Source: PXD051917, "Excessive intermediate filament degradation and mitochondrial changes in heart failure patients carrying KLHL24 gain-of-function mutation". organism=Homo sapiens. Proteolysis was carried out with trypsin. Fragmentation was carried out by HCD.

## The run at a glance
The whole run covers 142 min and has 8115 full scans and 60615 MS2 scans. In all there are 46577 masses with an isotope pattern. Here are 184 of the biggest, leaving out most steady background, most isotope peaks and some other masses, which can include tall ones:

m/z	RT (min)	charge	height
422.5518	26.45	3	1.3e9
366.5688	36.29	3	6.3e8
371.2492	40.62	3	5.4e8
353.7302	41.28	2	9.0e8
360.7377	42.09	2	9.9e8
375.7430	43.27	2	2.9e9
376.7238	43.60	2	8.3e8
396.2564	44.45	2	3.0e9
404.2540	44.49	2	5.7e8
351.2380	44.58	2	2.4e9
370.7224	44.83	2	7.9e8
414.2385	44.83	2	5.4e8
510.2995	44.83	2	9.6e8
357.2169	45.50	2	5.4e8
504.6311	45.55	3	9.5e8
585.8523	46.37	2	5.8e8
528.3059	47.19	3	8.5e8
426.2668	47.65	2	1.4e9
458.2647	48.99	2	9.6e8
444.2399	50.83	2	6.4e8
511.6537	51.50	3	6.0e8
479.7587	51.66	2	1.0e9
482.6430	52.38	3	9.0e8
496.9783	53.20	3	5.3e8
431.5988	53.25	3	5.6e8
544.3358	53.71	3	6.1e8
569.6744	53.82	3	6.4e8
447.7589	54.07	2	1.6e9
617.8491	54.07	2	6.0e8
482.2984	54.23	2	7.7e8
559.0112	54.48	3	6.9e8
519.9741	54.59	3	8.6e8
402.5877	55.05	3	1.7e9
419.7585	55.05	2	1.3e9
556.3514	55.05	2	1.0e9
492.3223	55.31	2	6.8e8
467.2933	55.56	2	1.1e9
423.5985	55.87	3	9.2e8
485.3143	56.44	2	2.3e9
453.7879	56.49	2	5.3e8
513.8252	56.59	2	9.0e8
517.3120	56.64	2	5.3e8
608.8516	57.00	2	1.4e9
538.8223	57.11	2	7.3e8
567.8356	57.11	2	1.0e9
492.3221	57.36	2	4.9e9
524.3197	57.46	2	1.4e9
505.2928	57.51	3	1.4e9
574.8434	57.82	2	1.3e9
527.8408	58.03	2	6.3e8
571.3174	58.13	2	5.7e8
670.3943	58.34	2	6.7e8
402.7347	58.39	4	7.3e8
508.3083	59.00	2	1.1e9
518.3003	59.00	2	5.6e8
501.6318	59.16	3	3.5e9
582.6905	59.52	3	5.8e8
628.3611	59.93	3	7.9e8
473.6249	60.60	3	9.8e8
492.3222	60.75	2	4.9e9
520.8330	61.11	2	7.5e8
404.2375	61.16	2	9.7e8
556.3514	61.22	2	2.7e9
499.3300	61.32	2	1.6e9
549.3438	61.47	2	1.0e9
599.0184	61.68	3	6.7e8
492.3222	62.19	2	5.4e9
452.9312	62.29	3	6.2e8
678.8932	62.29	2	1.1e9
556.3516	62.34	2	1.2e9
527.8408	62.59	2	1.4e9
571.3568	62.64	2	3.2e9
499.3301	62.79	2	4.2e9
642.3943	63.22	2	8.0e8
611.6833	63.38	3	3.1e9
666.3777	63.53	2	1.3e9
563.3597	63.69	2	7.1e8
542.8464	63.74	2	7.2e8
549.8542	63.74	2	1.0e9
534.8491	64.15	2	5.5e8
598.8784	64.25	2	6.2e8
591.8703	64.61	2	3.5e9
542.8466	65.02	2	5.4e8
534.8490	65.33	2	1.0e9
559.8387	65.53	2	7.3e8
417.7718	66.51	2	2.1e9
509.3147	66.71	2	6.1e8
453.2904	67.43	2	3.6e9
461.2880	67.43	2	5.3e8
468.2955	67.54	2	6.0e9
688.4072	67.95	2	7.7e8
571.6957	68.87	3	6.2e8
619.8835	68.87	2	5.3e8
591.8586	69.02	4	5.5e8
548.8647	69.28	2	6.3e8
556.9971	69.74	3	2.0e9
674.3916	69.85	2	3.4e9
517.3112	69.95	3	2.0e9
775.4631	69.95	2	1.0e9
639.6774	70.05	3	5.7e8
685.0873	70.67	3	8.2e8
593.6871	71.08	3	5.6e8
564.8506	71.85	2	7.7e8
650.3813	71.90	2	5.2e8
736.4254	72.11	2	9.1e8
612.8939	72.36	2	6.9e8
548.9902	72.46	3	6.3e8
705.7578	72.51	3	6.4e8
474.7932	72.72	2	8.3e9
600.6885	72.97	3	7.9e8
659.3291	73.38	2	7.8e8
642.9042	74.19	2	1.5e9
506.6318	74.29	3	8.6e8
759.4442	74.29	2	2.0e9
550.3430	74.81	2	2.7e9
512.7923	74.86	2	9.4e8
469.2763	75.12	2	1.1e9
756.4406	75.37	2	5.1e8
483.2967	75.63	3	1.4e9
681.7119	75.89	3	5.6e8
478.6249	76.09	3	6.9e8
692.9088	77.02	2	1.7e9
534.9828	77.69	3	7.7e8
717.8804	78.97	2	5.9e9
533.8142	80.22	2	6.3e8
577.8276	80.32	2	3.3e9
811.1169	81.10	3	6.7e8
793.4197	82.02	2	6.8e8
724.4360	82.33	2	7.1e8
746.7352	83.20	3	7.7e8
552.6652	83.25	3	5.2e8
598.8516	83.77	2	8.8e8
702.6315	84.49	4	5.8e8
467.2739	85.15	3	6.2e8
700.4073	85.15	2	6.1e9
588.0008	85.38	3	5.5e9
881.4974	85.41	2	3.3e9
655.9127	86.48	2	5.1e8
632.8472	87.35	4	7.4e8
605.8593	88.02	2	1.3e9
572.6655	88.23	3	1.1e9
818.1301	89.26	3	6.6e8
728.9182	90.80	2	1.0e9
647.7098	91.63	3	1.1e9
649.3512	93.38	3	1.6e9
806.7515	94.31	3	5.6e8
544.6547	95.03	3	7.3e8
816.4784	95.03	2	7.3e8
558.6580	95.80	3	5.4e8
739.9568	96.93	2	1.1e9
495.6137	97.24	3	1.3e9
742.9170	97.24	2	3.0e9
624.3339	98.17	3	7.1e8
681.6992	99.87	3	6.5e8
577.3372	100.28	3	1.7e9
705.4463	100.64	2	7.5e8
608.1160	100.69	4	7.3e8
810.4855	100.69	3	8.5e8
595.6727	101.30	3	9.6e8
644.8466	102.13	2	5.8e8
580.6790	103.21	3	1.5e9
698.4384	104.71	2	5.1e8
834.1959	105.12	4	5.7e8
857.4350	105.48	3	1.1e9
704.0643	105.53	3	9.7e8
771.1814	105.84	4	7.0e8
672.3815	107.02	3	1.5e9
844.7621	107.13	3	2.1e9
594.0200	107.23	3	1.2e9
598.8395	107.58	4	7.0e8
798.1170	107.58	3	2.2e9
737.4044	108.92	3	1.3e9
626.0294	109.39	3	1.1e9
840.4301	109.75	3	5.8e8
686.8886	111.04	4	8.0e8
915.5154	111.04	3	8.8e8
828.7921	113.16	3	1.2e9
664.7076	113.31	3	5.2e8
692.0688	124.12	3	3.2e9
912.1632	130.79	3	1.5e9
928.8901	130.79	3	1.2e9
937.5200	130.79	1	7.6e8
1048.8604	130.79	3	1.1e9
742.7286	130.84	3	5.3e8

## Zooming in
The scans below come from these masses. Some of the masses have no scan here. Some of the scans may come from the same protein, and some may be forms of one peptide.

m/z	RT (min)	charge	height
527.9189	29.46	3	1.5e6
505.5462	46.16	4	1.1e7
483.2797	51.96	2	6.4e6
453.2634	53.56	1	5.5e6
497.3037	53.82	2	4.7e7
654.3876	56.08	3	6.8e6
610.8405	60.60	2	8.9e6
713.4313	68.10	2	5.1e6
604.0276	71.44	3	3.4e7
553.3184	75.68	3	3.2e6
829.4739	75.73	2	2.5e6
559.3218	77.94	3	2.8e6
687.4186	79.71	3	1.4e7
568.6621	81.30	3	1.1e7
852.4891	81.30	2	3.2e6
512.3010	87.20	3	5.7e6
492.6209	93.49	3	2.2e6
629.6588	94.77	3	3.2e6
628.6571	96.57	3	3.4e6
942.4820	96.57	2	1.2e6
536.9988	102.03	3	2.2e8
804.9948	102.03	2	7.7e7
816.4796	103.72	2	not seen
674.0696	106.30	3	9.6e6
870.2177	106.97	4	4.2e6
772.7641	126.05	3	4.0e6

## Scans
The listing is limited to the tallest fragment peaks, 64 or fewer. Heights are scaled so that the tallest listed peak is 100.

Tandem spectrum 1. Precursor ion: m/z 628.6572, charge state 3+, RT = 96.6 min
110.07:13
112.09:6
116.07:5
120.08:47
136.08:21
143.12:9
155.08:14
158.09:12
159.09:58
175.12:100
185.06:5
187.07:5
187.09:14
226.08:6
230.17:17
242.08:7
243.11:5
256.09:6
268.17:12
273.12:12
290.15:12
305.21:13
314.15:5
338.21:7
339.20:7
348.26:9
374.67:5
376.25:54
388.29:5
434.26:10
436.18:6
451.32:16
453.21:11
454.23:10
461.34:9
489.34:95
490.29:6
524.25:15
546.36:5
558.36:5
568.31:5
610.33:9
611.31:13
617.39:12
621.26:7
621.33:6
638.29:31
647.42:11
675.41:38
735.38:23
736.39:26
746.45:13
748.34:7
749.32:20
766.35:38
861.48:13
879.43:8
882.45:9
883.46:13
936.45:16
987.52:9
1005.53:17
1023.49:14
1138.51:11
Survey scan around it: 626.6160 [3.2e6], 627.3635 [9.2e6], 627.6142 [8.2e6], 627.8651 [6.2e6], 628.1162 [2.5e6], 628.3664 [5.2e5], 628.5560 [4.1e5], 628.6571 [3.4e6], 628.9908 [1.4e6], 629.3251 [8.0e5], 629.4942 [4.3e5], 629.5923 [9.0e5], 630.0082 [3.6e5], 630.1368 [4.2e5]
Interpreted peaks: 112.09 immonium R-NH3; 136.08 immonium Y; 158.09 y1-NH3; 159.09 immonium W; 175.12 y1; 187.07 internal AD; 243.11 internal QN; 273.12 y2-NH3; 290.15 y2; 305.21 tag ion; 314.15 internal QNA; 348.26 a1; 374.67 y6-H2O²⁺; 376.25 b1; 436.18 y3-NH3; 453.21 y3; 461.34 a2; 489.34 b2; 524.25 y4; 621.26 y5-NH3; 638.29 y5; 647.42 a3; 675.41 b3; 746.45 b4; 748.34 y6-H2O; 749.32 y6-NH3; 766.35 y6; 861.48 b5; 879.43 y7; 936.45 y8; 987.52 b7-H2O; 1005.53 b7; 1023.49 y9; 1138.51 y10
Call: [+304.2071]-ALWADSGIQNAYDR (prob. 99%)
From: Guanine nucleotide-binding protein subunit alpha-13 (GNA13, Q14344)

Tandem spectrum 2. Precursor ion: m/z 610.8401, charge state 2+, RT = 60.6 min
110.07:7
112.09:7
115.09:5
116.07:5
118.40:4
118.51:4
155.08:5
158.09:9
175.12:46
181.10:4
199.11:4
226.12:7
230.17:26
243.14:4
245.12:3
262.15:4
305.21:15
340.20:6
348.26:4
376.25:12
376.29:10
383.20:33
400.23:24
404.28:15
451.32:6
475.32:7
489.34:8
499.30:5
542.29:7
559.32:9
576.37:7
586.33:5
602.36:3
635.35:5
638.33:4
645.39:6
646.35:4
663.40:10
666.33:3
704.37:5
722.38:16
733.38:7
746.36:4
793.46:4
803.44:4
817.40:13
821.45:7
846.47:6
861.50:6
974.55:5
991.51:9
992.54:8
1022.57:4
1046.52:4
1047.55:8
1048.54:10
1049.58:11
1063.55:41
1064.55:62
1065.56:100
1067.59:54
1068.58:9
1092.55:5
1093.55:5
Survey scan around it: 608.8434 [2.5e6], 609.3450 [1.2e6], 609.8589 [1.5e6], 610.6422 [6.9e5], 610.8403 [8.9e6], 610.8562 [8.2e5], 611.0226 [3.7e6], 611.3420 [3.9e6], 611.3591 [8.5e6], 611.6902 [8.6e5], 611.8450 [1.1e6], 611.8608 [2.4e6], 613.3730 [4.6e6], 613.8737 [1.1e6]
Interpreted peaks: 112.09 immonium R-NH3; 158.09 y1-NH3; 175.12 y1; 226.12 internal PGA; 305.21 tag ion; 376.29 a1; 383.20 y4-NH3; 400.23 y4; 404.28 b1; 475.32 b2; 499.30 y5; 586.33 y6; 635.35 b3; 704.37 b4-H2O; 722.38 b4; 746.36 y7; 793.46 a5; 803.44 b5-H2O; 817.40 y8; 821.45 b5
Call: [+304.2071]-VAC[+57.0215]SVPGAR (prob. 99%)
From: RNA-binding protein 20 (RBM20, Q5T481)

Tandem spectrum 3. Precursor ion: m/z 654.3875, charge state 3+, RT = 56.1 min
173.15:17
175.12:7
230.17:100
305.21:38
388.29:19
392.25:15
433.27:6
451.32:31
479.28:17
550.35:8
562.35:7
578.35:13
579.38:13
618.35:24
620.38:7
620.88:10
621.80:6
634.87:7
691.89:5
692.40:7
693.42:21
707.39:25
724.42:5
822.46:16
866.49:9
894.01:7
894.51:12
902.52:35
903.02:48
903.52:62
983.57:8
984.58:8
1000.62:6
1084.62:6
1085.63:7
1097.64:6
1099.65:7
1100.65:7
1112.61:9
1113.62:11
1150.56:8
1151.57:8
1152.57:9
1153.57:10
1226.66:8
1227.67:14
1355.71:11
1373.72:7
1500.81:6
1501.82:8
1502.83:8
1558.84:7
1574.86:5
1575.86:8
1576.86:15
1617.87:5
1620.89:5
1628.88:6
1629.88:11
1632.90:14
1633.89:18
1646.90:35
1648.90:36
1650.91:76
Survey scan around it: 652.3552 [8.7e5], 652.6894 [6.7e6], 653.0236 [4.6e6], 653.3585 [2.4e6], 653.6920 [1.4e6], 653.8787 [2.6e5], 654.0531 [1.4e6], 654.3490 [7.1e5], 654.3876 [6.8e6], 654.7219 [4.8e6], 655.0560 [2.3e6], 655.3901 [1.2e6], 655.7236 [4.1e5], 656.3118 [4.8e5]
Interpreted peaks: 305.21 tag ion; 392.25 b1; 451.32 y1; 479.28 b2; 550.35 a3; 562.35 y2-NH3; 578.35 b3; 579.38 y2; 634.87 b6²⁺; 691.89 b7²⁺; 692.40 b7²⁺ M+1; 693.42 y3; 707.39 b4; 822.46 y4
Call: [+304.2071]-SSVEK[+304.2071]ENQK[+304.2071] (prob. 99%)
From: Peptidyl-prolyl cis-trans isomerase G (PPIG, Q13427)

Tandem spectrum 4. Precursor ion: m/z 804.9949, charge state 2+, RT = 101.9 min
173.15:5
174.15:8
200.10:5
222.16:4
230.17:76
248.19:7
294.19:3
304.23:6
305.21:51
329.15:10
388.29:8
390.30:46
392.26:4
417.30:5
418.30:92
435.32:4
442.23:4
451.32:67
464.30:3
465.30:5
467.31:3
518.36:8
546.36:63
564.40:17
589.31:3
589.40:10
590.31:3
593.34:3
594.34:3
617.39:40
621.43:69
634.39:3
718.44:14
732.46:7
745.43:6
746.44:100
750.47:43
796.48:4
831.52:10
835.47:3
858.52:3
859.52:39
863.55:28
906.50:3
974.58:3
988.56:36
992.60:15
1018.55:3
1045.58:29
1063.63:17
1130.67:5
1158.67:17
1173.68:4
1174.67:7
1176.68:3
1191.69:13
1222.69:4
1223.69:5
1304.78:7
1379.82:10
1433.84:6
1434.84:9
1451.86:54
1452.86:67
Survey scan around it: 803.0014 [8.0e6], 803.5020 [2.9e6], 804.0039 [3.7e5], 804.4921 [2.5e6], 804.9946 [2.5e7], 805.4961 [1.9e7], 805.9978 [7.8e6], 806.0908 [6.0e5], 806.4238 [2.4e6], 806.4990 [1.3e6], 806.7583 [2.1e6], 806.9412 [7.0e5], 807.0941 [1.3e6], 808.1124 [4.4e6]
Interpreted peaks: 200.10 internal QA; 305.21 tag ion; 329.15 internal QAE; 390.30 a1; 418.30 b1; 442.23 internal QAEI; 451.32 y1; 518.36 a2; 546.36 b2; 564.40 y2; 589.40 a3; 617.39 b3; 621.43 y3; 718.44 a4; 732.46 y4-H2O; 746.44 b4; 750.47 y4; 796.48 prec-NH3²⁺; 831.52 a5; 859.52 b5; 863.55 y5; 974.58 y6-H2O; 988.56 b6; 992.60 y6; 1045.58 b7; 1063.63 y7; 1130.67 a8; 1158.67 b8; 1173.68 y8-H2O; 1174.67 y8-NH3; 1191.69 y8
Call: [+304.2071]-LQAEIEGLK[+304.2071] (prob. 99%)
From: Keratin, type II cytoskeletal 8 (KRT8, P05787) (or a close relative)

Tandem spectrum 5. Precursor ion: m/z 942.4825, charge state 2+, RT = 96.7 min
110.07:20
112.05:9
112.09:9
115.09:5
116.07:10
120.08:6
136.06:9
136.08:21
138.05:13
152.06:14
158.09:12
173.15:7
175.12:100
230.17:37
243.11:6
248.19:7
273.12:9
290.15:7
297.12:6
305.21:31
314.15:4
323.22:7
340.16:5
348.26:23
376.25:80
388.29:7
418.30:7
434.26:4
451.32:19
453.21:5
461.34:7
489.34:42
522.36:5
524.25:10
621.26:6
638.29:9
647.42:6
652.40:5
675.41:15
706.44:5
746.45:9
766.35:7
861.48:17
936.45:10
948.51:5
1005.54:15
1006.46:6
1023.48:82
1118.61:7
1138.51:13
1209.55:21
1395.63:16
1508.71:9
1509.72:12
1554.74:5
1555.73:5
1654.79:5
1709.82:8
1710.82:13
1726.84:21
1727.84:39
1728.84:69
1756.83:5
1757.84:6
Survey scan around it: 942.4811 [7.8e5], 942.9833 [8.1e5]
The same neutral mass as scan 1, in a different charge state and at about the same time. Recurring here: scan 1's y2, y3, y4, y5, y6, y8, y9 and y10.
Interpreted peaks: 112.09 immonium R-NH3; 136.08 immonium Y; 158.09 y1-NH3; 175.12 y1; 243.11 internal QN; 273.12 y2-NH3; 290.15 y2; 305.21 tag ion; 314.15 internal QNA; 348.26 a1; 376.25 b1; 453.21 y3; 461.34 a2; 489.34 b2; 524.25 y4; 621.26 y5-NH3; 638.29 y5; 647.42 a3; 675.41 b3; 746.45 b4; 766.35 y6; 861.48 b5; 936.45 y8; 948.51 b6; 1005.54 b7; 1006.46 y9-NH3; 1023.48 y9; 1118.61 b8; 1138.51 y10; 1209.55 y11; 1395.63 y12; 1508.71 y13; 1509.72 y13 M+1
Call: [+304.2071]-ALWADSGIQNAYDR (prob. 99%)
From: Guanine nucleotide-binding protein subunit alpha-13 (GNA13, Q14344)

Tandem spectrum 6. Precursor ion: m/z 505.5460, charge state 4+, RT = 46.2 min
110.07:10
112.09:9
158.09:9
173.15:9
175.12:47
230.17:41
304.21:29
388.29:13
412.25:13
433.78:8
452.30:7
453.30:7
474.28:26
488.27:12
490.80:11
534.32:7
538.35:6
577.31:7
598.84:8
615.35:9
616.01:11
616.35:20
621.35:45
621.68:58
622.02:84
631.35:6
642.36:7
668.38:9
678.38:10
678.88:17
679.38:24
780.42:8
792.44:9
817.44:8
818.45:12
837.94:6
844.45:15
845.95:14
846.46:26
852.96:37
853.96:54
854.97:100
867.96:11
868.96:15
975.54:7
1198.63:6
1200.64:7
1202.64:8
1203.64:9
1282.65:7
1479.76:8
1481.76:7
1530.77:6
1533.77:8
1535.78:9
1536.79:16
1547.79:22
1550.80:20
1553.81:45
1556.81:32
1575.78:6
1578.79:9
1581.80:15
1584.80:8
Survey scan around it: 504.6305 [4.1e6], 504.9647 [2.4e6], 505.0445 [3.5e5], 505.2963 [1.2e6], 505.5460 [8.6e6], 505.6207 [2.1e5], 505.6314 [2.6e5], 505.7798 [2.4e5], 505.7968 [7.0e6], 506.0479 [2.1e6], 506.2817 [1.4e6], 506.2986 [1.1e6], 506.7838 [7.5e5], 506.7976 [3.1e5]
Interpreted peaks: 112.09 immonium R-NH3; 158.09 y1-NH3; 175.12 y1; 304.21 y2²⁺; 412.25 y4²⁺; 433.78 b2²⁺; 490.80 b3²⁺; 534.32 b4²⁺; 577.31 y7²⁺; 598.84 b5²⁺; 642.36 b6²⁺; 1282.65 y8
Call: [+304.2071]-K[+304.2071]ENSESEK[+304.2071]R (prob. 90%)
From: Peptidyl-prolyl cis-trans isomerase G (PPIG, Q13427)

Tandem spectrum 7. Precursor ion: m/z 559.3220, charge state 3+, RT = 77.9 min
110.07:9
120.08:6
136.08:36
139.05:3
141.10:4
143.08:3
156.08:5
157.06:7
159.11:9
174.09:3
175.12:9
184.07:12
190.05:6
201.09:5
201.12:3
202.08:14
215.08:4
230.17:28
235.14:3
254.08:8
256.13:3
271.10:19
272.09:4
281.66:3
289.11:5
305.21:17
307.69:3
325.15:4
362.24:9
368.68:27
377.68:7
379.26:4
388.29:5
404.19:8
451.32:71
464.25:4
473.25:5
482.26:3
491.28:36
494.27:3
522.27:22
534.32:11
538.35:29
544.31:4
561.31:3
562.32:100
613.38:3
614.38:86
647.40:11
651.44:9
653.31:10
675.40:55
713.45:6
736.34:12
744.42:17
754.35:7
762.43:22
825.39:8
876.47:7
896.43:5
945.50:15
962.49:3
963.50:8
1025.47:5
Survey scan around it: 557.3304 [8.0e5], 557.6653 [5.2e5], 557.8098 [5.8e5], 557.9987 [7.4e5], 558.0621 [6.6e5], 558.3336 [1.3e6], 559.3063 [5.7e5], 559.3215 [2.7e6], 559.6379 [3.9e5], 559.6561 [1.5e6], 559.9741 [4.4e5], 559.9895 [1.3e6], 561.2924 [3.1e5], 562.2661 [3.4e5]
Interpreted peaks: 136.08 immonium Y; 174.09 internal SN-CO; 184.07 internal SN-H2O; 201.09 internal EA; 201.12 internal LS; 202.08 internal SN; 271.10 internal SNS-H2O; 289.11 internal SNS; 305.21 tag ion; 307.69 y2²⁺; 362.24 b1; 451.32 y1; 491.28 b2; 534.32 a3; 544.31 b3-H2O; 562.32 b3; 614.38 y2; 647.40 a4; 675.40 b4; 713.45 y3; 744.42 b5-H2O; 762.43 b5; 876.47 b6; 945.50 b7-H2O
Call: [+304.2071]-GEALSNSVYK[+304.2071] (prob. 99%)
From: Zinc finger CCHC domain-containing protein 24 (ZCCHC24, Q8N2G6)

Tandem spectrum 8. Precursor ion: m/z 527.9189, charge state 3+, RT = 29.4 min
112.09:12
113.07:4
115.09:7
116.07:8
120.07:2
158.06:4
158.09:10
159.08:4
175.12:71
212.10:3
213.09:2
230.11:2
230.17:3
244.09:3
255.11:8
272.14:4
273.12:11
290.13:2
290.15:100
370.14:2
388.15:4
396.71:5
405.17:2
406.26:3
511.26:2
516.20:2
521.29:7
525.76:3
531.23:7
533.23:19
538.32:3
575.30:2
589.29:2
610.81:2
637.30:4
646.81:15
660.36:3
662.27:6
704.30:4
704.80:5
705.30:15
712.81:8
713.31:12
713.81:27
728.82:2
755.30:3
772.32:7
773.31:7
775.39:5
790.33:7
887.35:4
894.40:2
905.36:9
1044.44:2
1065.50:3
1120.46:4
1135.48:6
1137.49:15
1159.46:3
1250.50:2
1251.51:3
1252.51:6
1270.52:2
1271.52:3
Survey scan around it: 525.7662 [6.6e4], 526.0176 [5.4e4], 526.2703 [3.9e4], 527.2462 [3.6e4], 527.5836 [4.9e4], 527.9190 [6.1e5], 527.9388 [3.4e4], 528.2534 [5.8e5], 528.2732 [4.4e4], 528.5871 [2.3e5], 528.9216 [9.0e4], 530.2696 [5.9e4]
Interpreted peaks: 112.09 immonium R-NH3; 158.09 y1-NH3; 175.12 y1; 244.09 internal DQ; 272.14 y2-H2O; 273.12 y2-NH3; 290.15 y2; 388.15 y3-NH3; 396.71 b4²⁺; 405.17 y3; 406.26 b1; 516.20 y5-NH3; 521.29 b2; 531.23 y9²⁺; 533.23 y5; 589.29 b8²⁺; 646.81 b9²⁺; 660.36 b3-NH3; 662.27 y6; 772.32 y7-H2O; 773.31 y7-NH3; 775.39 b4-NH3; 790.33 y7; 887.35 y8-H2O; 905.36 y8; 1044.44 y9-NH3; 1159.46 y10-NH3
Call: [+304.2071]-TDRDQEGADDR (prob. 99%)
From: RNA-binding protein 20 (RBM20, Q5T481)

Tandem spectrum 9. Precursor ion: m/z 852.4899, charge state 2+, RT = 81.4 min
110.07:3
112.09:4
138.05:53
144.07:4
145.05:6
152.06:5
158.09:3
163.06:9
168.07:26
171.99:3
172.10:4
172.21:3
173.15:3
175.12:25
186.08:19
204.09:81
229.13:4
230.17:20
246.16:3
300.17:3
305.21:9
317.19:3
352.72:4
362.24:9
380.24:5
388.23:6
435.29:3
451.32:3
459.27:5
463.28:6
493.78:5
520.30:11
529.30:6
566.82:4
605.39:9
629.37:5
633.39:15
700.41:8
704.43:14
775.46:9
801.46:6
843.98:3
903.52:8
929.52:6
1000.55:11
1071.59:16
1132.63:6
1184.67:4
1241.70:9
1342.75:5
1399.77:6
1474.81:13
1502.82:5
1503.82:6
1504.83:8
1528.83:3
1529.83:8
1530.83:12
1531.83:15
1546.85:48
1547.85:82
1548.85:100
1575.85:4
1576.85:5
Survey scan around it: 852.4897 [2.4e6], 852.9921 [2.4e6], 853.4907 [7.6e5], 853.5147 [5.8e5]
Interpreted peaks: 112.09 immonium R-NH3; 158.09 y1-NH3; 175.12 y1; 229.13 y2-NH3; 246.16 y2; 300.17 y3-NH3; 305.21 tag ion; 317.19 y3; 362.24 b1; 388.23 y4; 435.29 a2; 459.27 y5; 463.28 b2; 520.30 b3; 605.39 a4; 629.37 y7; 633.39 b4; 700.41 y8; 704.43 b5; 775.46 b6; 801.46 y9; 843.98 prec-NH3²⁺; 903.52 b7; 929.52 y10; 1000.55 y11; 1071.59 y12; 1132.63 b10; 1184.67 y13; 1241.70 y14; 1342.75 y15
Call: [+304.2071]-GTGIAAQTAGIAAAAR (prob. 99%)
From: Small ribosomal subunit protein uS11m (MRPS11, P82912)

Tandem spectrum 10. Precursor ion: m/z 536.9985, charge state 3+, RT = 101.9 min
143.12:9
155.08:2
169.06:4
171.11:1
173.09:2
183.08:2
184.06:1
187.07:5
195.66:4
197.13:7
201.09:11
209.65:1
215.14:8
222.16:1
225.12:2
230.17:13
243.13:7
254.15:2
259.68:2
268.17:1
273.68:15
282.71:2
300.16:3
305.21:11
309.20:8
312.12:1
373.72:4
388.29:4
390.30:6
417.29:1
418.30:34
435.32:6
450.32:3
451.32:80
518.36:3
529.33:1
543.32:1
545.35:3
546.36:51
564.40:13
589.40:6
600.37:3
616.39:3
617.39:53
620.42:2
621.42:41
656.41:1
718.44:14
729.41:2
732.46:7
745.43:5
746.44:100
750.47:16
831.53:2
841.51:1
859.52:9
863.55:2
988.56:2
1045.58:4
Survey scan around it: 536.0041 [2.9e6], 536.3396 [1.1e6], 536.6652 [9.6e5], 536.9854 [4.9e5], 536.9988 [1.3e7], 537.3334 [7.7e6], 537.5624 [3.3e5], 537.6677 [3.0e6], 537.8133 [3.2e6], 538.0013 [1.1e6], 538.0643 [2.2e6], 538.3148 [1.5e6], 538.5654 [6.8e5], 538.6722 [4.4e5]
The same neutral mass as scan 4, at another charge and at about the same time. Recurring here: that scan's b5, b6, b7, y1, y2, y3, y4 and y5.
Interpreted peaks: 143.12 internal GL-CO; 169.06 internal EG-H2O; 171.11 internal GL; 173.09 internal AE-CO; 183.08 internal AE-H2O; 187.07 internal EG; 201.09 internal AE; 215.14 internal EI-CO; 225.12 internal EI-H2O; 243.13 internal EI; 282.71 y2²⁺; 300.16 internal IEG; 305.21 tag ion; 390.30 a1; 418.30 b1; 451.32 y1; 518.36 a2; 529.33 b2-NH3; 546.36 b2; 564.40 y2; 589.40 a3; 600.37 b3-NH3; 617.39 b3; 621.42 y3; 718.44 a4; 729.41 b4-NH3; 732.46 y4-H2O; 746.44 b4; 750.47 y4; 831.53 a5; 841.51 b5-H2O; 859.52 b5; 863.55 y5; 988.56 b6; 1045.58 b7
Call: [+304.2071]-LQAEIEGLK[+304.2071] (prob. 99%)
From: Keratin, type II cytoskeletal 8 (KRT8, P05787) (or a close relative)

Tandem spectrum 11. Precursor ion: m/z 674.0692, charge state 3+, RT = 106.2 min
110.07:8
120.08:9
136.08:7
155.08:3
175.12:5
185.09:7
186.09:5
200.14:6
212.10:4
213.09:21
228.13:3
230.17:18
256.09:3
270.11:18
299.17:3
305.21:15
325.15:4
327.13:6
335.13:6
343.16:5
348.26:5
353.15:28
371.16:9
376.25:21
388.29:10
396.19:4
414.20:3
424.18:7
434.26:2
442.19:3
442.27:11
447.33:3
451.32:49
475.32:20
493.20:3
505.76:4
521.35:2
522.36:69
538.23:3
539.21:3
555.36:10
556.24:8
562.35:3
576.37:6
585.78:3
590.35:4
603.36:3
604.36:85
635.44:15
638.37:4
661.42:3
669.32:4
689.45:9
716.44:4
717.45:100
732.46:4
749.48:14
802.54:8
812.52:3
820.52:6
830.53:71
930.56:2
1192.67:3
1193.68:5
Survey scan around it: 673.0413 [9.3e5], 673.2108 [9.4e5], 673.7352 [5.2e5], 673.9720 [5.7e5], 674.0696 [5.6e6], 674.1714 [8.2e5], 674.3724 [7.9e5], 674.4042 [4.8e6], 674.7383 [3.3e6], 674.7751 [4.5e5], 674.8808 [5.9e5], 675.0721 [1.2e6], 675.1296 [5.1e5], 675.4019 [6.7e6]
Interpreted peaks: 185.09 internal PD-CO; 186.09 internal AN; 200.14 internal NL-CO; 213.09 internal PD; 228.13 internal NL; 270.11 internal PDG; 299.17 internal ANL; 305.21 tag ion; 348.26 a1; 371.16 internal PDGT; 376.25 b1; 442.19 internal PDGTA; 447.33 a2; 451.32 y1; 475.32 b2; 522.36 y2; 556.24 internal PDGTAN; 576.37 a3; 604.36 b3; 635.44 y3; 689.45 a4; 717.45 b4; 732.46 y4-NH3; 749.48 y4; 802.54 a5; 812.52 b5-H2O; 820.52 y5; 830.53 b5
Call: [+304.2071]-AVELLPDGTANLAK[+304.2071] (prob. 99%)
From: Coiled-coil domain-containing protein 22 (CCDC22, O60826)

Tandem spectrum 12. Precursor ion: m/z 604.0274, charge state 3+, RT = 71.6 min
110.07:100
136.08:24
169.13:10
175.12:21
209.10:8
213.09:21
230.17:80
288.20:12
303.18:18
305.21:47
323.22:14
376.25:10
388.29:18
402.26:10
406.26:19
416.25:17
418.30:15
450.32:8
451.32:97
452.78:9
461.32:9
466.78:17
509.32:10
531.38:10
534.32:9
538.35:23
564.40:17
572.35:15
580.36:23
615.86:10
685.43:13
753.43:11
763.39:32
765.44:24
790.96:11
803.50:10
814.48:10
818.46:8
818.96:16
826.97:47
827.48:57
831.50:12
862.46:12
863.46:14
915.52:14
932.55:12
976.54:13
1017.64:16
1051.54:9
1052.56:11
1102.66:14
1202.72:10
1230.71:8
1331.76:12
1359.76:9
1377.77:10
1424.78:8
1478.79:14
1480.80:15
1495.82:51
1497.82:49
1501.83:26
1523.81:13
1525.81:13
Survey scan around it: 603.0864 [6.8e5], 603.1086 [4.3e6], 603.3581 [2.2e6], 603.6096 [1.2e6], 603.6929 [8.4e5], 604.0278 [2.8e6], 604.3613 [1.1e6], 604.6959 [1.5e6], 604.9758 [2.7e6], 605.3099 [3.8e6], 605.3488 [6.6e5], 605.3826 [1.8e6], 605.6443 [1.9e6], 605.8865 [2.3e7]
Interpreted peaks: 305.21 tag ion; 416.25 b4²⁺; 451.32 y1; 461.32 b1; 466.78 b5²⁺; 572.35 b2-NH3; 580.36 y2; 615.86 b8²⁺; 685.43 b3-NH3; 765.44 y4; 803.50 a4; 814.48 b4-NH3; 831.50 b4; 915.52 b5-NH3; 932.55 b5; 1102.66 b7; 1202.72 a8; 1230.71 b8; 1331.76 y9-H2O; 1359.76 b9
Call: [+304.2071]-RQLETLGQEK[+304.2071] (prob. 99%)
From: Keratin, type II cytoskeletal 8 (KRT8, P05787) (or a close relative)

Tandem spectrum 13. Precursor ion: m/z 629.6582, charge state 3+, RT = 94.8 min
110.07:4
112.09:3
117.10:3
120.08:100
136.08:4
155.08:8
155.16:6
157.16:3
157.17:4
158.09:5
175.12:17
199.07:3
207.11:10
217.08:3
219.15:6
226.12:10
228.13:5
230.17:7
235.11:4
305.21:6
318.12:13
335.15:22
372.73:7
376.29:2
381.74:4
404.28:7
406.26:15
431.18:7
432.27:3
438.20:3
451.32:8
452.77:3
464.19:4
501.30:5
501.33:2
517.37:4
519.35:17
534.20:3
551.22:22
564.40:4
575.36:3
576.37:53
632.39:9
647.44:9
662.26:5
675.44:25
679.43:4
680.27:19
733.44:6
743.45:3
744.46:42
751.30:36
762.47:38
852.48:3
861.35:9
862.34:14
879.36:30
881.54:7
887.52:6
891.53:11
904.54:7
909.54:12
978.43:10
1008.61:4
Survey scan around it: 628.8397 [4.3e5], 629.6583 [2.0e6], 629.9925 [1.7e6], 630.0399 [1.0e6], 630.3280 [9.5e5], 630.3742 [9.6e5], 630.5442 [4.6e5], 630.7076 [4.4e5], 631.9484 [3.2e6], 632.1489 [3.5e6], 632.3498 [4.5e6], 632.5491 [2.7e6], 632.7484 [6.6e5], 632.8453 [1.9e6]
Interpreted peaks: 112.09 immonium R-NH3; 120.08 immonium F; 158.09 y1-NH3; 175.12 y1; 199.07 internal ES-H2O; 207.11 internal SF-CO; 217.08 internal ES; 228.13 internal VQ; 235.11 internal SF; 305.21 tag ion; 318.12 y2-NH3; 335.15 y2; 406.26 b1; 431.18 y7-H2O²⁺; 464.19 y3; 501.33 b2-H2O; 519.35 b2; 534.20 y4-NH3; 551.22 y4; 576.37 b3; 647.44 a4; 662.26 y5-H2O; 675.44 b4; 680.27 y5; 744.46 b5-H2O; 751.30 y6; 762.47 b5; 861.35 y7-H2O; 862.34 y7-NH3; 879.36 y7; 881.54 a6; 891.53 b6-H2O; 909.54 b6; 978.43 y8; 1008.61 b7
Call: [+304.2071]-TLGVSFVQAESEC[+57.0215]R (prob. 99%)
From: Coiled-coil domain-containing protein 22 (CCDC22, O60826)
Likely also present: [+304.2071]-VLDTPGPPQDLK[+304.2071] (3+, m/z 630.04): 451.32 y1; 517.37 b2; 564.40 y2; 632.39 b3; 679.43 y3; 733.44 b4; 887.52 b6; 904.54 y5

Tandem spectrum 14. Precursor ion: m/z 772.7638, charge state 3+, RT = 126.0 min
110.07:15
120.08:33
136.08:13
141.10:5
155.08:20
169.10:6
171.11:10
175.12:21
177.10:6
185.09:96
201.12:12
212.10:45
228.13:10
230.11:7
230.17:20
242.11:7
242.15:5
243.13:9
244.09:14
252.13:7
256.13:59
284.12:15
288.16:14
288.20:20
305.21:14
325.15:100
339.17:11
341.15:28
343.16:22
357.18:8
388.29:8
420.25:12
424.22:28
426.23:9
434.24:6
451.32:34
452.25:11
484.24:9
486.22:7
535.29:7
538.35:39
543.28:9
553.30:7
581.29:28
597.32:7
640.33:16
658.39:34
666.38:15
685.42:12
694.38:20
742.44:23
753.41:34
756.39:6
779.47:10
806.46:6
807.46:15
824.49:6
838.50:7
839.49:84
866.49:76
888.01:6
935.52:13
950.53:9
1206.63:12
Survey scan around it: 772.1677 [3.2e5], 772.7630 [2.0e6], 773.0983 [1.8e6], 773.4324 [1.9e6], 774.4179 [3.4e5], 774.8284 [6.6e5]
Interpreted peaks: 120.08 immonium F; 155.08 internal PG; 185.09 b2; 201.12 internal VT; 212.10 internal AAS-H2O; 228.13 a3; 230.11 internal AAS; 242.11 internal PGS; 242.15 internal LQ; 243.13 internal LE; 252.13 internal PPG; 256.13 b3; 288.16 internal SVT; 305.21 tag ion; 325.15 b4-H2O; 339.17 internal PPGS; 343.16 b4; 420.25 y5²⁺; 424.22 b5-H2O; 451.32 y1; 452.25 internal PPGSL; 484.24 internal PGSLE; 538.35 y2; 543.28 b6; 581.29 internal PPGSLE; 597.32 internal PGSLEL; 640.33 b7; 685.42 y3; 742.44 y4; 839.49 y5; 950.53 y6-NH3
Call: [+42.0106]-AAASVTPPGSLELLQPGFSK[+304.2071] (prob. 99%)
From: TNF receptor-associated factor 2 (TRAF2, Q12933)

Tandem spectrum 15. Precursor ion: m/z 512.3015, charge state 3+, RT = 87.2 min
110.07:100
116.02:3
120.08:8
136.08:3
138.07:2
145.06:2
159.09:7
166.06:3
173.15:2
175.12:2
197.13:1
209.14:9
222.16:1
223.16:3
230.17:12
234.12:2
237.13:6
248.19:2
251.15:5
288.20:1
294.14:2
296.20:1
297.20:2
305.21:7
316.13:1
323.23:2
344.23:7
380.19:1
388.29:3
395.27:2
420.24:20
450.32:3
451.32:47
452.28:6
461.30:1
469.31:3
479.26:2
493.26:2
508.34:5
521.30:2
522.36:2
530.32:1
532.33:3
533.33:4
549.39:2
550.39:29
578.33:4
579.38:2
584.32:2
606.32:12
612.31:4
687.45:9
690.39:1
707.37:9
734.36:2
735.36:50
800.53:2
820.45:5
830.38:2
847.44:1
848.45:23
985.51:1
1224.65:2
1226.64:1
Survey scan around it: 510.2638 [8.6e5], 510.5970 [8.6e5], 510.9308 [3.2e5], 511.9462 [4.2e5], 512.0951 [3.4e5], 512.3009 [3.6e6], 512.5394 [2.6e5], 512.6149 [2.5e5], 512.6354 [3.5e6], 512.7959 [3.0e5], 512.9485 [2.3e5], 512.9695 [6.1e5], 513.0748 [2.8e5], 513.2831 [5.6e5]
Interpreted peaks: 110.07 immonium H; 159.09 immonium W; 209.14 internal HV-CO; 223.16 internal LH-CO; 237.13 internal HV; 251.15 internal LH; 305.21 tag ion; 316.13 internal WE; 344.23 y3²⁺; 380.19 internal ELH; 420.24 b1; 451.32 y1; 479.26 internal ELHV; 493.26 b5²⁺; 550.39 y2; 578.33 a2; 606.32 b2; 687.45 y3; 707.37 a3; 735.36 b3; 800.53 y4; 820.45 a4; 848.45 b4; 985.51 b5
Call: [+304.2071]-DWELHVK[+304.2071] (prob. 99%)
From: RNA-binding protein 20 (RBM20, Q5T481)

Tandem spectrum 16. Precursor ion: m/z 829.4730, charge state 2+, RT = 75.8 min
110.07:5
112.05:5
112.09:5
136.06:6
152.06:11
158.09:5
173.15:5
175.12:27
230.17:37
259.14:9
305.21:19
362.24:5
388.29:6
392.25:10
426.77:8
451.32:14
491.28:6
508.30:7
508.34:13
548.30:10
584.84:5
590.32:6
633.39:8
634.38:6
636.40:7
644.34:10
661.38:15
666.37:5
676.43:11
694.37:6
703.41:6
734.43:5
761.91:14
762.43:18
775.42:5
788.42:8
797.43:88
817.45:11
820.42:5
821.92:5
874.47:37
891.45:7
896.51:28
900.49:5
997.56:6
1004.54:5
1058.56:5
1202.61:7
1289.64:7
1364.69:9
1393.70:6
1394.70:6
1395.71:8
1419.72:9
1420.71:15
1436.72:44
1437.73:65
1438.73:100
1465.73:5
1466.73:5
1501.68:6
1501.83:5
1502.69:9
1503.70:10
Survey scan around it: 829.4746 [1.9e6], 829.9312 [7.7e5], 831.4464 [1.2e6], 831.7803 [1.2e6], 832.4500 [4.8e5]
Interpreted peaks: 305.21 tag ion; 362.24 b1; 451.32 y1; 491.28 b2; 508.34 y2; 548.30 b3; 633.39 a4; 636.40 y3; 661.38 b4; 762.43 b5; 896.51 y5; 997.56 y6; 1004.54 b7-H2O
Call: [+304.2071]-GEGLTPYQGK[+304.2071] (prob. 90%)
From: Zinc finger CCHC domain-containing protein 24 (ZCCHC24, Q8N2G6)

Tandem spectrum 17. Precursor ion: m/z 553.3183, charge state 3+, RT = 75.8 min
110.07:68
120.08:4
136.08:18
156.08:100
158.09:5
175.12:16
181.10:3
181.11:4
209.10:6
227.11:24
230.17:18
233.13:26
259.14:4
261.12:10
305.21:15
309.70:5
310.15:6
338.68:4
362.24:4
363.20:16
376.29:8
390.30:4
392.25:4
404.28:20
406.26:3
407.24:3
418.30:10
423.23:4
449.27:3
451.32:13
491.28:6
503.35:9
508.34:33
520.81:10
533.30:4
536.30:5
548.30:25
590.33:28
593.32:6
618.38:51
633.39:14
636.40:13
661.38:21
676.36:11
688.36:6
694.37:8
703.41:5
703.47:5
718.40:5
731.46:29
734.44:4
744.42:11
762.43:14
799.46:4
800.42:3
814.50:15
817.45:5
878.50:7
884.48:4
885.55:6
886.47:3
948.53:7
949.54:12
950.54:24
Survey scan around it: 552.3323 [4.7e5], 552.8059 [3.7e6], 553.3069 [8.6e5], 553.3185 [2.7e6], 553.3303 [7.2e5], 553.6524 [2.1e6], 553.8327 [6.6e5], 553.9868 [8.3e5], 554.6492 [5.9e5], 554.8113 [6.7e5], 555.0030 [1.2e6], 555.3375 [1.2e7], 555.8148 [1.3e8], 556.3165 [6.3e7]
Same neutral mass as scan 16, in a different charge state and at about the same time. Recurring here: that scan's b1, b2, b3, b4, b5, y1, y2 and y3.
Interpreted peaks: 136.08 immonium Y; 305.21 tag ion; 362.24 b1; 451.32 y1; 491.28 b2; 508.34 y2; 548.30 b3; 633.39 a4; 636.40 y3; 661.38 b4; 734.44 a5; 744.42 b5-H2O; 762.43 b5; 799.46 y4
Call: [+304.2071]-GEGLTPYQGK[+304.2071] (prob. 99%)
From: Zinc finger CCHC domain-containing protein 24 (ZCCHC24, Q8N2G6)

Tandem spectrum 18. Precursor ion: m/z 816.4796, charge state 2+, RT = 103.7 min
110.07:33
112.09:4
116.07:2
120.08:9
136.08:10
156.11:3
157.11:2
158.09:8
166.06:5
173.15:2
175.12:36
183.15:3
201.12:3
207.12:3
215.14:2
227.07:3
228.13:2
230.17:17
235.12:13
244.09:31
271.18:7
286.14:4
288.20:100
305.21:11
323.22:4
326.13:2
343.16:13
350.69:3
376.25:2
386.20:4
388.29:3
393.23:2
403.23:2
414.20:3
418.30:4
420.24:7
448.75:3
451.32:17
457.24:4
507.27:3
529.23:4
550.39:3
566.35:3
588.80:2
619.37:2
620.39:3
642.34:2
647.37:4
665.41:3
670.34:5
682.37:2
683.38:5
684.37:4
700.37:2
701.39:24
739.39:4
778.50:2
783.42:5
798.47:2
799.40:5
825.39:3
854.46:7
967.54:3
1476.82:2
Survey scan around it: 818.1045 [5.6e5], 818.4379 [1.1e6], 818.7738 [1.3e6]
Interpreted peaks: 136.08 immonium Y; 305.21 tag ion; 420.24 b1; 451.32 y1; 507.27 b2; 566.35 y2; 642.34 a3; 665.41 y3; 670.34 b3; 778.50 y4; 783.42 b4; 854.46 b5; 967.54 b6
Call: [+304.2071]-DSYLALVDK[+304.2071] (prob. 90%)
From: Alsin (ALS2, Q96Q42)

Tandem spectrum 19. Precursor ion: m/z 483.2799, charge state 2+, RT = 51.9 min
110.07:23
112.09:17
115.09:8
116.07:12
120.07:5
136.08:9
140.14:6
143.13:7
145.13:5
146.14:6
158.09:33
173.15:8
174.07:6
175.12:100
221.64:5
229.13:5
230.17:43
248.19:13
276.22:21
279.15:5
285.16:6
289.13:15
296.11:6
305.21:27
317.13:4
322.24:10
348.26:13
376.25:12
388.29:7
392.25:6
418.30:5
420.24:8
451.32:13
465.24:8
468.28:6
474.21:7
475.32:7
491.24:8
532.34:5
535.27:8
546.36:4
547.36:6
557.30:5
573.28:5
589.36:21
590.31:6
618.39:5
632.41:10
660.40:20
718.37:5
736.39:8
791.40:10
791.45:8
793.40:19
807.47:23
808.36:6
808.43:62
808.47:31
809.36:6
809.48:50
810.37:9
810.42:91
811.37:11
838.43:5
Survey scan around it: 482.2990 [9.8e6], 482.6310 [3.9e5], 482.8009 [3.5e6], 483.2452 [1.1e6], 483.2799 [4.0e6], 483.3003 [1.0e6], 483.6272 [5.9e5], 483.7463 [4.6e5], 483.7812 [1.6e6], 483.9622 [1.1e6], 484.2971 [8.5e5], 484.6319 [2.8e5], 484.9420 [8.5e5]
Interpreted peaks: 112.09 immonium R-NH3; 158.09 y1-NH3; 175.12 y1; 285.16 internal VGGA; 289.13 y2-NH3; 305.21 tag ion; 317.13 internal GGAM; 348.26 a1; 376.25 b1; 474.21 y5-NH3; 475.32 b2; 491.24 y5; 532.34 b3; 573.28 y6-NH3; 589.36 b4; 590.31 y6; 632.41 a5; 660.40 b5; 791.45 b6
Call: [+304.2071]-AVGGAMR (prob. 99%)
From: Methylated-DNA--protein-cysteine methyltransferase (MGMT, P16455)

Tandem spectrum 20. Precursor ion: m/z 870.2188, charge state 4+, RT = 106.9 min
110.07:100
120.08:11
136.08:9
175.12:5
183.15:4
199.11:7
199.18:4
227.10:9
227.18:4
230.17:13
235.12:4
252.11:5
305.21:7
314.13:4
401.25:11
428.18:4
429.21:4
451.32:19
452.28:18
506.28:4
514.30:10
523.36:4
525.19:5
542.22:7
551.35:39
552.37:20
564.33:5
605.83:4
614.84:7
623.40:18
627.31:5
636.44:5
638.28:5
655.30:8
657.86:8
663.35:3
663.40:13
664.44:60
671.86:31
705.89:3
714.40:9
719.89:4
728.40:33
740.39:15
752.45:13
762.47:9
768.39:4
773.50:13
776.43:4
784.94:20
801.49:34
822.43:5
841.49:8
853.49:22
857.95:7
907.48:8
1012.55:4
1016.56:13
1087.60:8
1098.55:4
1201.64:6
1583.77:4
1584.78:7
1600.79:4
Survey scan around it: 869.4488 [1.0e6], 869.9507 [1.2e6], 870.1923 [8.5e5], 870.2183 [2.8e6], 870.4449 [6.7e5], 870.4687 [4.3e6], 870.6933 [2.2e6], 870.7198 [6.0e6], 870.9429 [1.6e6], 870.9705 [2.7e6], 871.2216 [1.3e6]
Interpreted peaks: 110.07 immonium H; 120.08 immonium F; 136.08 immonium Y; 199.11 internal PE-CO; 199.18 internal LI-CO; 227.10 internal PE; 227.18 internal LI; 235.12 internal HP; 252.11 internal HN; 305.21 tag ion; 314.13 internal PES; 401.25 b4²⁺; 428.18 internal PESN; 429.21 internal SNNL; 451.32 y1; 452.28 b1; 514.30 b6²⁺; 523.36 a2; 542.22 internal PESNN; 551.35 b2; 552.37 y2; 605.83 b8-H2O²⁺; 614.84 b8²⁺; 623.40 y3; 636.44 a3; 655.30 internal PESNNL; 663.35 b9-NH3²⁺; 664.44 b3; 671.86 b9²⁺; 719.89 b10-NH3²⁺; 728.40 b10²⁺; 752.45 y4; 773.50 a4; 776.43 b11-NH3²⁺; 784.94 b11²⁺; 801.49 b4; 841.49 b12²⁺; 853.49 y5; 1016.56 y6; 1087.60 y7; 1201.64 y8
Call: [+304.2071]-FVIHPESNNLIIIETDHNAYTEATK[+304.2071] (prob. 99%)
From: Splicing factor 3B subunit 3 (SF3B3, Q15393)
Likely also present: [+304.2071]-TTGVVLDSGDGVTHAVPIYEGFAM[+15.9949]PHSIMR (4+, m/z 870.19): 175.12 y1; 506.28 y4; 564.33 b3; 663.40 b4; 740.39 y6; 762.47 b5

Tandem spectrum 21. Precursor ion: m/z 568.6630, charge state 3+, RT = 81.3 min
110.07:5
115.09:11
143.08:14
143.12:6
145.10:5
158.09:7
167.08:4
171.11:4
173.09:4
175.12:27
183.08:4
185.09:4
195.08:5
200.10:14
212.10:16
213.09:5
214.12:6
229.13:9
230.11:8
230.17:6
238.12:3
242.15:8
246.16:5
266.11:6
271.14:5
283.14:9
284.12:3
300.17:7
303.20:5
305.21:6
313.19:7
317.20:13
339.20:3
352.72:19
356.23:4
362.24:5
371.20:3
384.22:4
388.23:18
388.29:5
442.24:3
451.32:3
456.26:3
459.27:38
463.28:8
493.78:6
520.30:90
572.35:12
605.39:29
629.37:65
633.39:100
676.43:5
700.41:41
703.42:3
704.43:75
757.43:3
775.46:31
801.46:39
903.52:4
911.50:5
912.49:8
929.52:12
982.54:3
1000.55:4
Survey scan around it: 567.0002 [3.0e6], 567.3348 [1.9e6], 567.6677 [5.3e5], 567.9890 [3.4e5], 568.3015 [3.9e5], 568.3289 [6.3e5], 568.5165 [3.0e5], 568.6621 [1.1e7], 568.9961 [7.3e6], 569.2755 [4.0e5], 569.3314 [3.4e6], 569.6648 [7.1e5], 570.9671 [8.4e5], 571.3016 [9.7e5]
The same neutral mass as scan 9, in a different charge state and at about the same time. Recurring here: that scan's y3, y4, y5, y7, y8, y9, y10 and y11.
Interpreted peaks: 115.09 internal AA-CO; 143.08 internal AA; 143.12 internal GI-CO; 145.10 internal TA-CO; 158.09 y1-NH3; 171.11 internal GI; 173.09 internal TA; 175.12 y1; 200.10 internal AQ; 212.10 internal QT-H2O; 214.12 internal AAA; 229.13 y2-NH3; 230.11 internal QT; 242.15 internal GIA; 246.16 y2; 271.14 internal AAQ; 300.17 y3-NH3; 305.21 tag ion; 313.19 internal GIAA; 317.20 y3; 362.24 b1; 371.20 y4-NH3; 384.22 internal IAAQ; 388.23 y4; 442.24 y5-NH3; 456.26 y10-H2O²⁺; 459.27 y5; 463.28 b2; 520.30 b3; 572.35 y6; 605.39 a4; 629.37 y7; 633.39 b4; 676.43 a5; 700.41 y8; 704.43 b5; 775.46 b6; 801.46 y9; 903.52 b7; 911.50 y10-H2O; 912.49 y10-NH3; 929.52 y10; 982.54 y11-H2O; 1000.55 y11
Call: [+304.2071]-GTGIAAQTAGIAAAAR (prob. 99%)
From: Small ribosomal subunit protein uS11m (MRPS11, P82912)

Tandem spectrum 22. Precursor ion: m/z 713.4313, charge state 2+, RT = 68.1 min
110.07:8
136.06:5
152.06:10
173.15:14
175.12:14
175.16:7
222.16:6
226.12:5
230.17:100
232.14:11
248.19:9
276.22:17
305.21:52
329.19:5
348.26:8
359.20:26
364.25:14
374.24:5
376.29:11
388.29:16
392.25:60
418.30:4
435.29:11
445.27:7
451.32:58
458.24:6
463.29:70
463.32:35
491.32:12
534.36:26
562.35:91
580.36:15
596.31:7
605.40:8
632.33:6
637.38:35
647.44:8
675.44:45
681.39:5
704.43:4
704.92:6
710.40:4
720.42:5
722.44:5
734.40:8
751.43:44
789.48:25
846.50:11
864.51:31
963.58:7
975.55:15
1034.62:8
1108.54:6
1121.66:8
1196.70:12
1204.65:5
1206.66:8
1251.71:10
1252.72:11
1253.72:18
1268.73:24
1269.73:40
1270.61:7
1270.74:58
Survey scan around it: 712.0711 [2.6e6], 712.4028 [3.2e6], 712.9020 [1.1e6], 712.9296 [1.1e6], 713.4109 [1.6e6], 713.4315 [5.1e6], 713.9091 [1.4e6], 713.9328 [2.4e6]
Interpreted peaks: 305.21 tag ion; 364.25 a1; 392.25 b1; 435.29 a2; 445.27 b2-H2O; 451.32 y1; 463.29 b2; 534.36 a3; 562.35 b3; 580.36 y2; 637.38 y3; 647.44 a4; 675.44 b4; 704.43 prec-H2O²⁺; 704.92 prec-NH3²⁺; 734.40 y4-NH3; 751.43 y4; 789.48 b5; 846.50 b6; 864.51 y5; 963.58 y6; 975.55 b7; 1034.62 y7
Call: [+304.2071]-SAVINGEK[+304.2071] (prob. 99%)
From: RNA-binding protein 20 (RBM20, Q5T481)

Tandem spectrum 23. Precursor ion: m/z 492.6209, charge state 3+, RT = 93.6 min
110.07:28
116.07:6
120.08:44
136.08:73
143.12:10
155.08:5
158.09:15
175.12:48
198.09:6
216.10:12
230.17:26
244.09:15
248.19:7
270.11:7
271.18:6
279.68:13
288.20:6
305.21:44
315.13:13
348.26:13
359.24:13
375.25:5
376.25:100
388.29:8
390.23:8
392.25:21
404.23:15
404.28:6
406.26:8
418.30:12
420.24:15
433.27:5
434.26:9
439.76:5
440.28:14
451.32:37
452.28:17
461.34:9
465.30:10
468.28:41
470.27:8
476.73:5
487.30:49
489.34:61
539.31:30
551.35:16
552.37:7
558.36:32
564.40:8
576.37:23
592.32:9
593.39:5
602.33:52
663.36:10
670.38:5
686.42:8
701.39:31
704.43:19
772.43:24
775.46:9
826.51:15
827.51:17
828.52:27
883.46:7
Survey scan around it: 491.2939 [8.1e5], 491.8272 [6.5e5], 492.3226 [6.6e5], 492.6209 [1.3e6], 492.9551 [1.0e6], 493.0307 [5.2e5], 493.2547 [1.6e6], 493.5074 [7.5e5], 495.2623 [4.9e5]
Interpreted peaks: 158.09 y1-NH3; 175.12 y1; 198.09 internal SQ-H2O; 216.10 internal SQ; 244.09 internal DQ; 271.18 y2-NH3; 288.20 y2; 305.21 tag ion; 315.13 internal DQA; 348.26 a1; 359.24 y3; 376.25 b1; 461.34 a2; 470.27 y4-NH3; 487.30 y4; 489.34 b2; 558.36 b3-H2O; 576.37 b3; 602.33 y5; 686.42 b4-H2O; 701.39 y6; 704.43 b4; 772.43 y7; 775.46 b5; 883.46 y8-NH3
Call: [+304.2071]-AISQAVDQALR (prob. 99%)
From: Alsin (ALS2, Q96Q42)

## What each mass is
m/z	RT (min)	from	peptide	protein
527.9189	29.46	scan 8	[+304.2071]-TDRDQEGADDR	RBM20
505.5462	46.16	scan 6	[+304.2071]-K[+304.2071]ENSESEK[+304.2071]R	PPIG
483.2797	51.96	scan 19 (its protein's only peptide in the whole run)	[+304.2071]-AVGGAMR	MGMT (rests on one peptide)
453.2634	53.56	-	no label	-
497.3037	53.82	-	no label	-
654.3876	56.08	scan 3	[+304.2071]-SSVEK[+304.2071]ENQK[+304.2071]	PPIG
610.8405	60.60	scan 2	[+304.2071]-VAC[+57.0215]SVPGAR	RBM20
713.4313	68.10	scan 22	[+304.2071]-SAVINGEK[+304.2071]	RBM20
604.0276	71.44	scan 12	[+304.2071]-RQLETLGQEK[+304.2071]	KRT8 (or a close relative)
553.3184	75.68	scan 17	[+304.2071]-GEGLTPYQGK[+304.2071]	ZCCHC24
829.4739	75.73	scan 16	[+304.2071]-GEGLTPYQGK[+304.2071]	ZCCHC24
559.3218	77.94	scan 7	[+304.2071]-GEALSNSVYK[+304.2071]	ZCCHC24
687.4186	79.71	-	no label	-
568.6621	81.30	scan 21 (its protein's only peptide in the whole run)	[+304.2071]-GTGIAAQTAGIAAAAR	MRPS11 (rests on one peptide)
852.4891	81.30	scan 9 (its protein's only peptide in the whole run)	[+304.2071]-GTGIAAQTAGIAAAAR	MRPS11 (rests on one peptide)
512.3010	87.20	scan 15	[+304.2071]-DWELHVK[+304.2071]	RBM20
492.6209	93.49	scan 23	[+304.2071]-AISQAVDQALR	ALS2
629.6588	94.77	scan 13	[+304.2071]-TLGVSFVQAESEC[+57.0215]R	CCDC22
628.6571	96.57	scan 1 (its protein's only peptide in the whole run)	[+304.2071]-ALWADSGIQNAYDR	GNA13 (rests on one peptide)
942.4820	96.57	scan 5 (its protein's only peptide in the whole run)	[+304.2071]-ALWADSGIQNAYDR	GNA13 (rests on one peptide)
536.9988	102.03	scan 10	[+304.2071]-LQAEIEGLK[+304.2071]	KRT8 (or a close relative)
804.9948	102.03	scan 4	[+304.2071]-LQAEIEGLK[+304.2071]	KRT8 (or a close relative)
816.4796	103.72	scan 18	[+304.2071]-DSYLALVDK[+304.2071]	ALS2
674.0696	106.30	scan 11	[+304.2071]-AVELLPDGTANLAK[+304.2071]	CCDC22
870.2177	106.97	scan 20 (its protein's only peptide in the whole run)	[+304.2071]-FVIHPESNNLIIIETDHNAYTEATK[+304.2071]	SF3B3 (rests on one peptide)
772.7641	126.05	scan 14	[+42.0106]-AAASVTPPGSLELLQPGFSK[+304.2071]	TRAF2

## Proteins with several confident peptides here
- Scans 2, 8, 15 and 22: 4 peptides of RNA-binding protein 20 (RBM20, Q5T481). These scans cover residues 22-30, 426-432, 578-585 and 831-841 of its 1227 residues.
- Scans 3 and 6: 2 peptides of Peptidyl-prolyl cis-trans isomerase G (PPIG, Q13427). These scans cover residues 655-663 and 716-724 of its 754 residues.
- Scans 4, 10 and 12: 2 peptides of Keratin, type II cytoskeletal 8 (KRT8, P05787). These scans cover residues 149-158 and 317-325 of its 483 residues.
- Scans 7, 16 and 17: 2 peptides of Zinc finger CCHC domain-containing protein 24 (ZCCHC24, Q8N2G6). These scans cover residues 81-90 and 154-163 of its 241 residues.
- Scans 11 and 13: 2 peptides of Coiled-coil domain-containing protein 22 (CCDC22, O60826). These scans cover residues 357-370 and 389-402 of its 627 residues.
- Scans 18 and 23: 2 peptides of Alsin (ALS2, Q96Q42). These scans cover residues 678-686 and 999-1009 of its 1657 residues.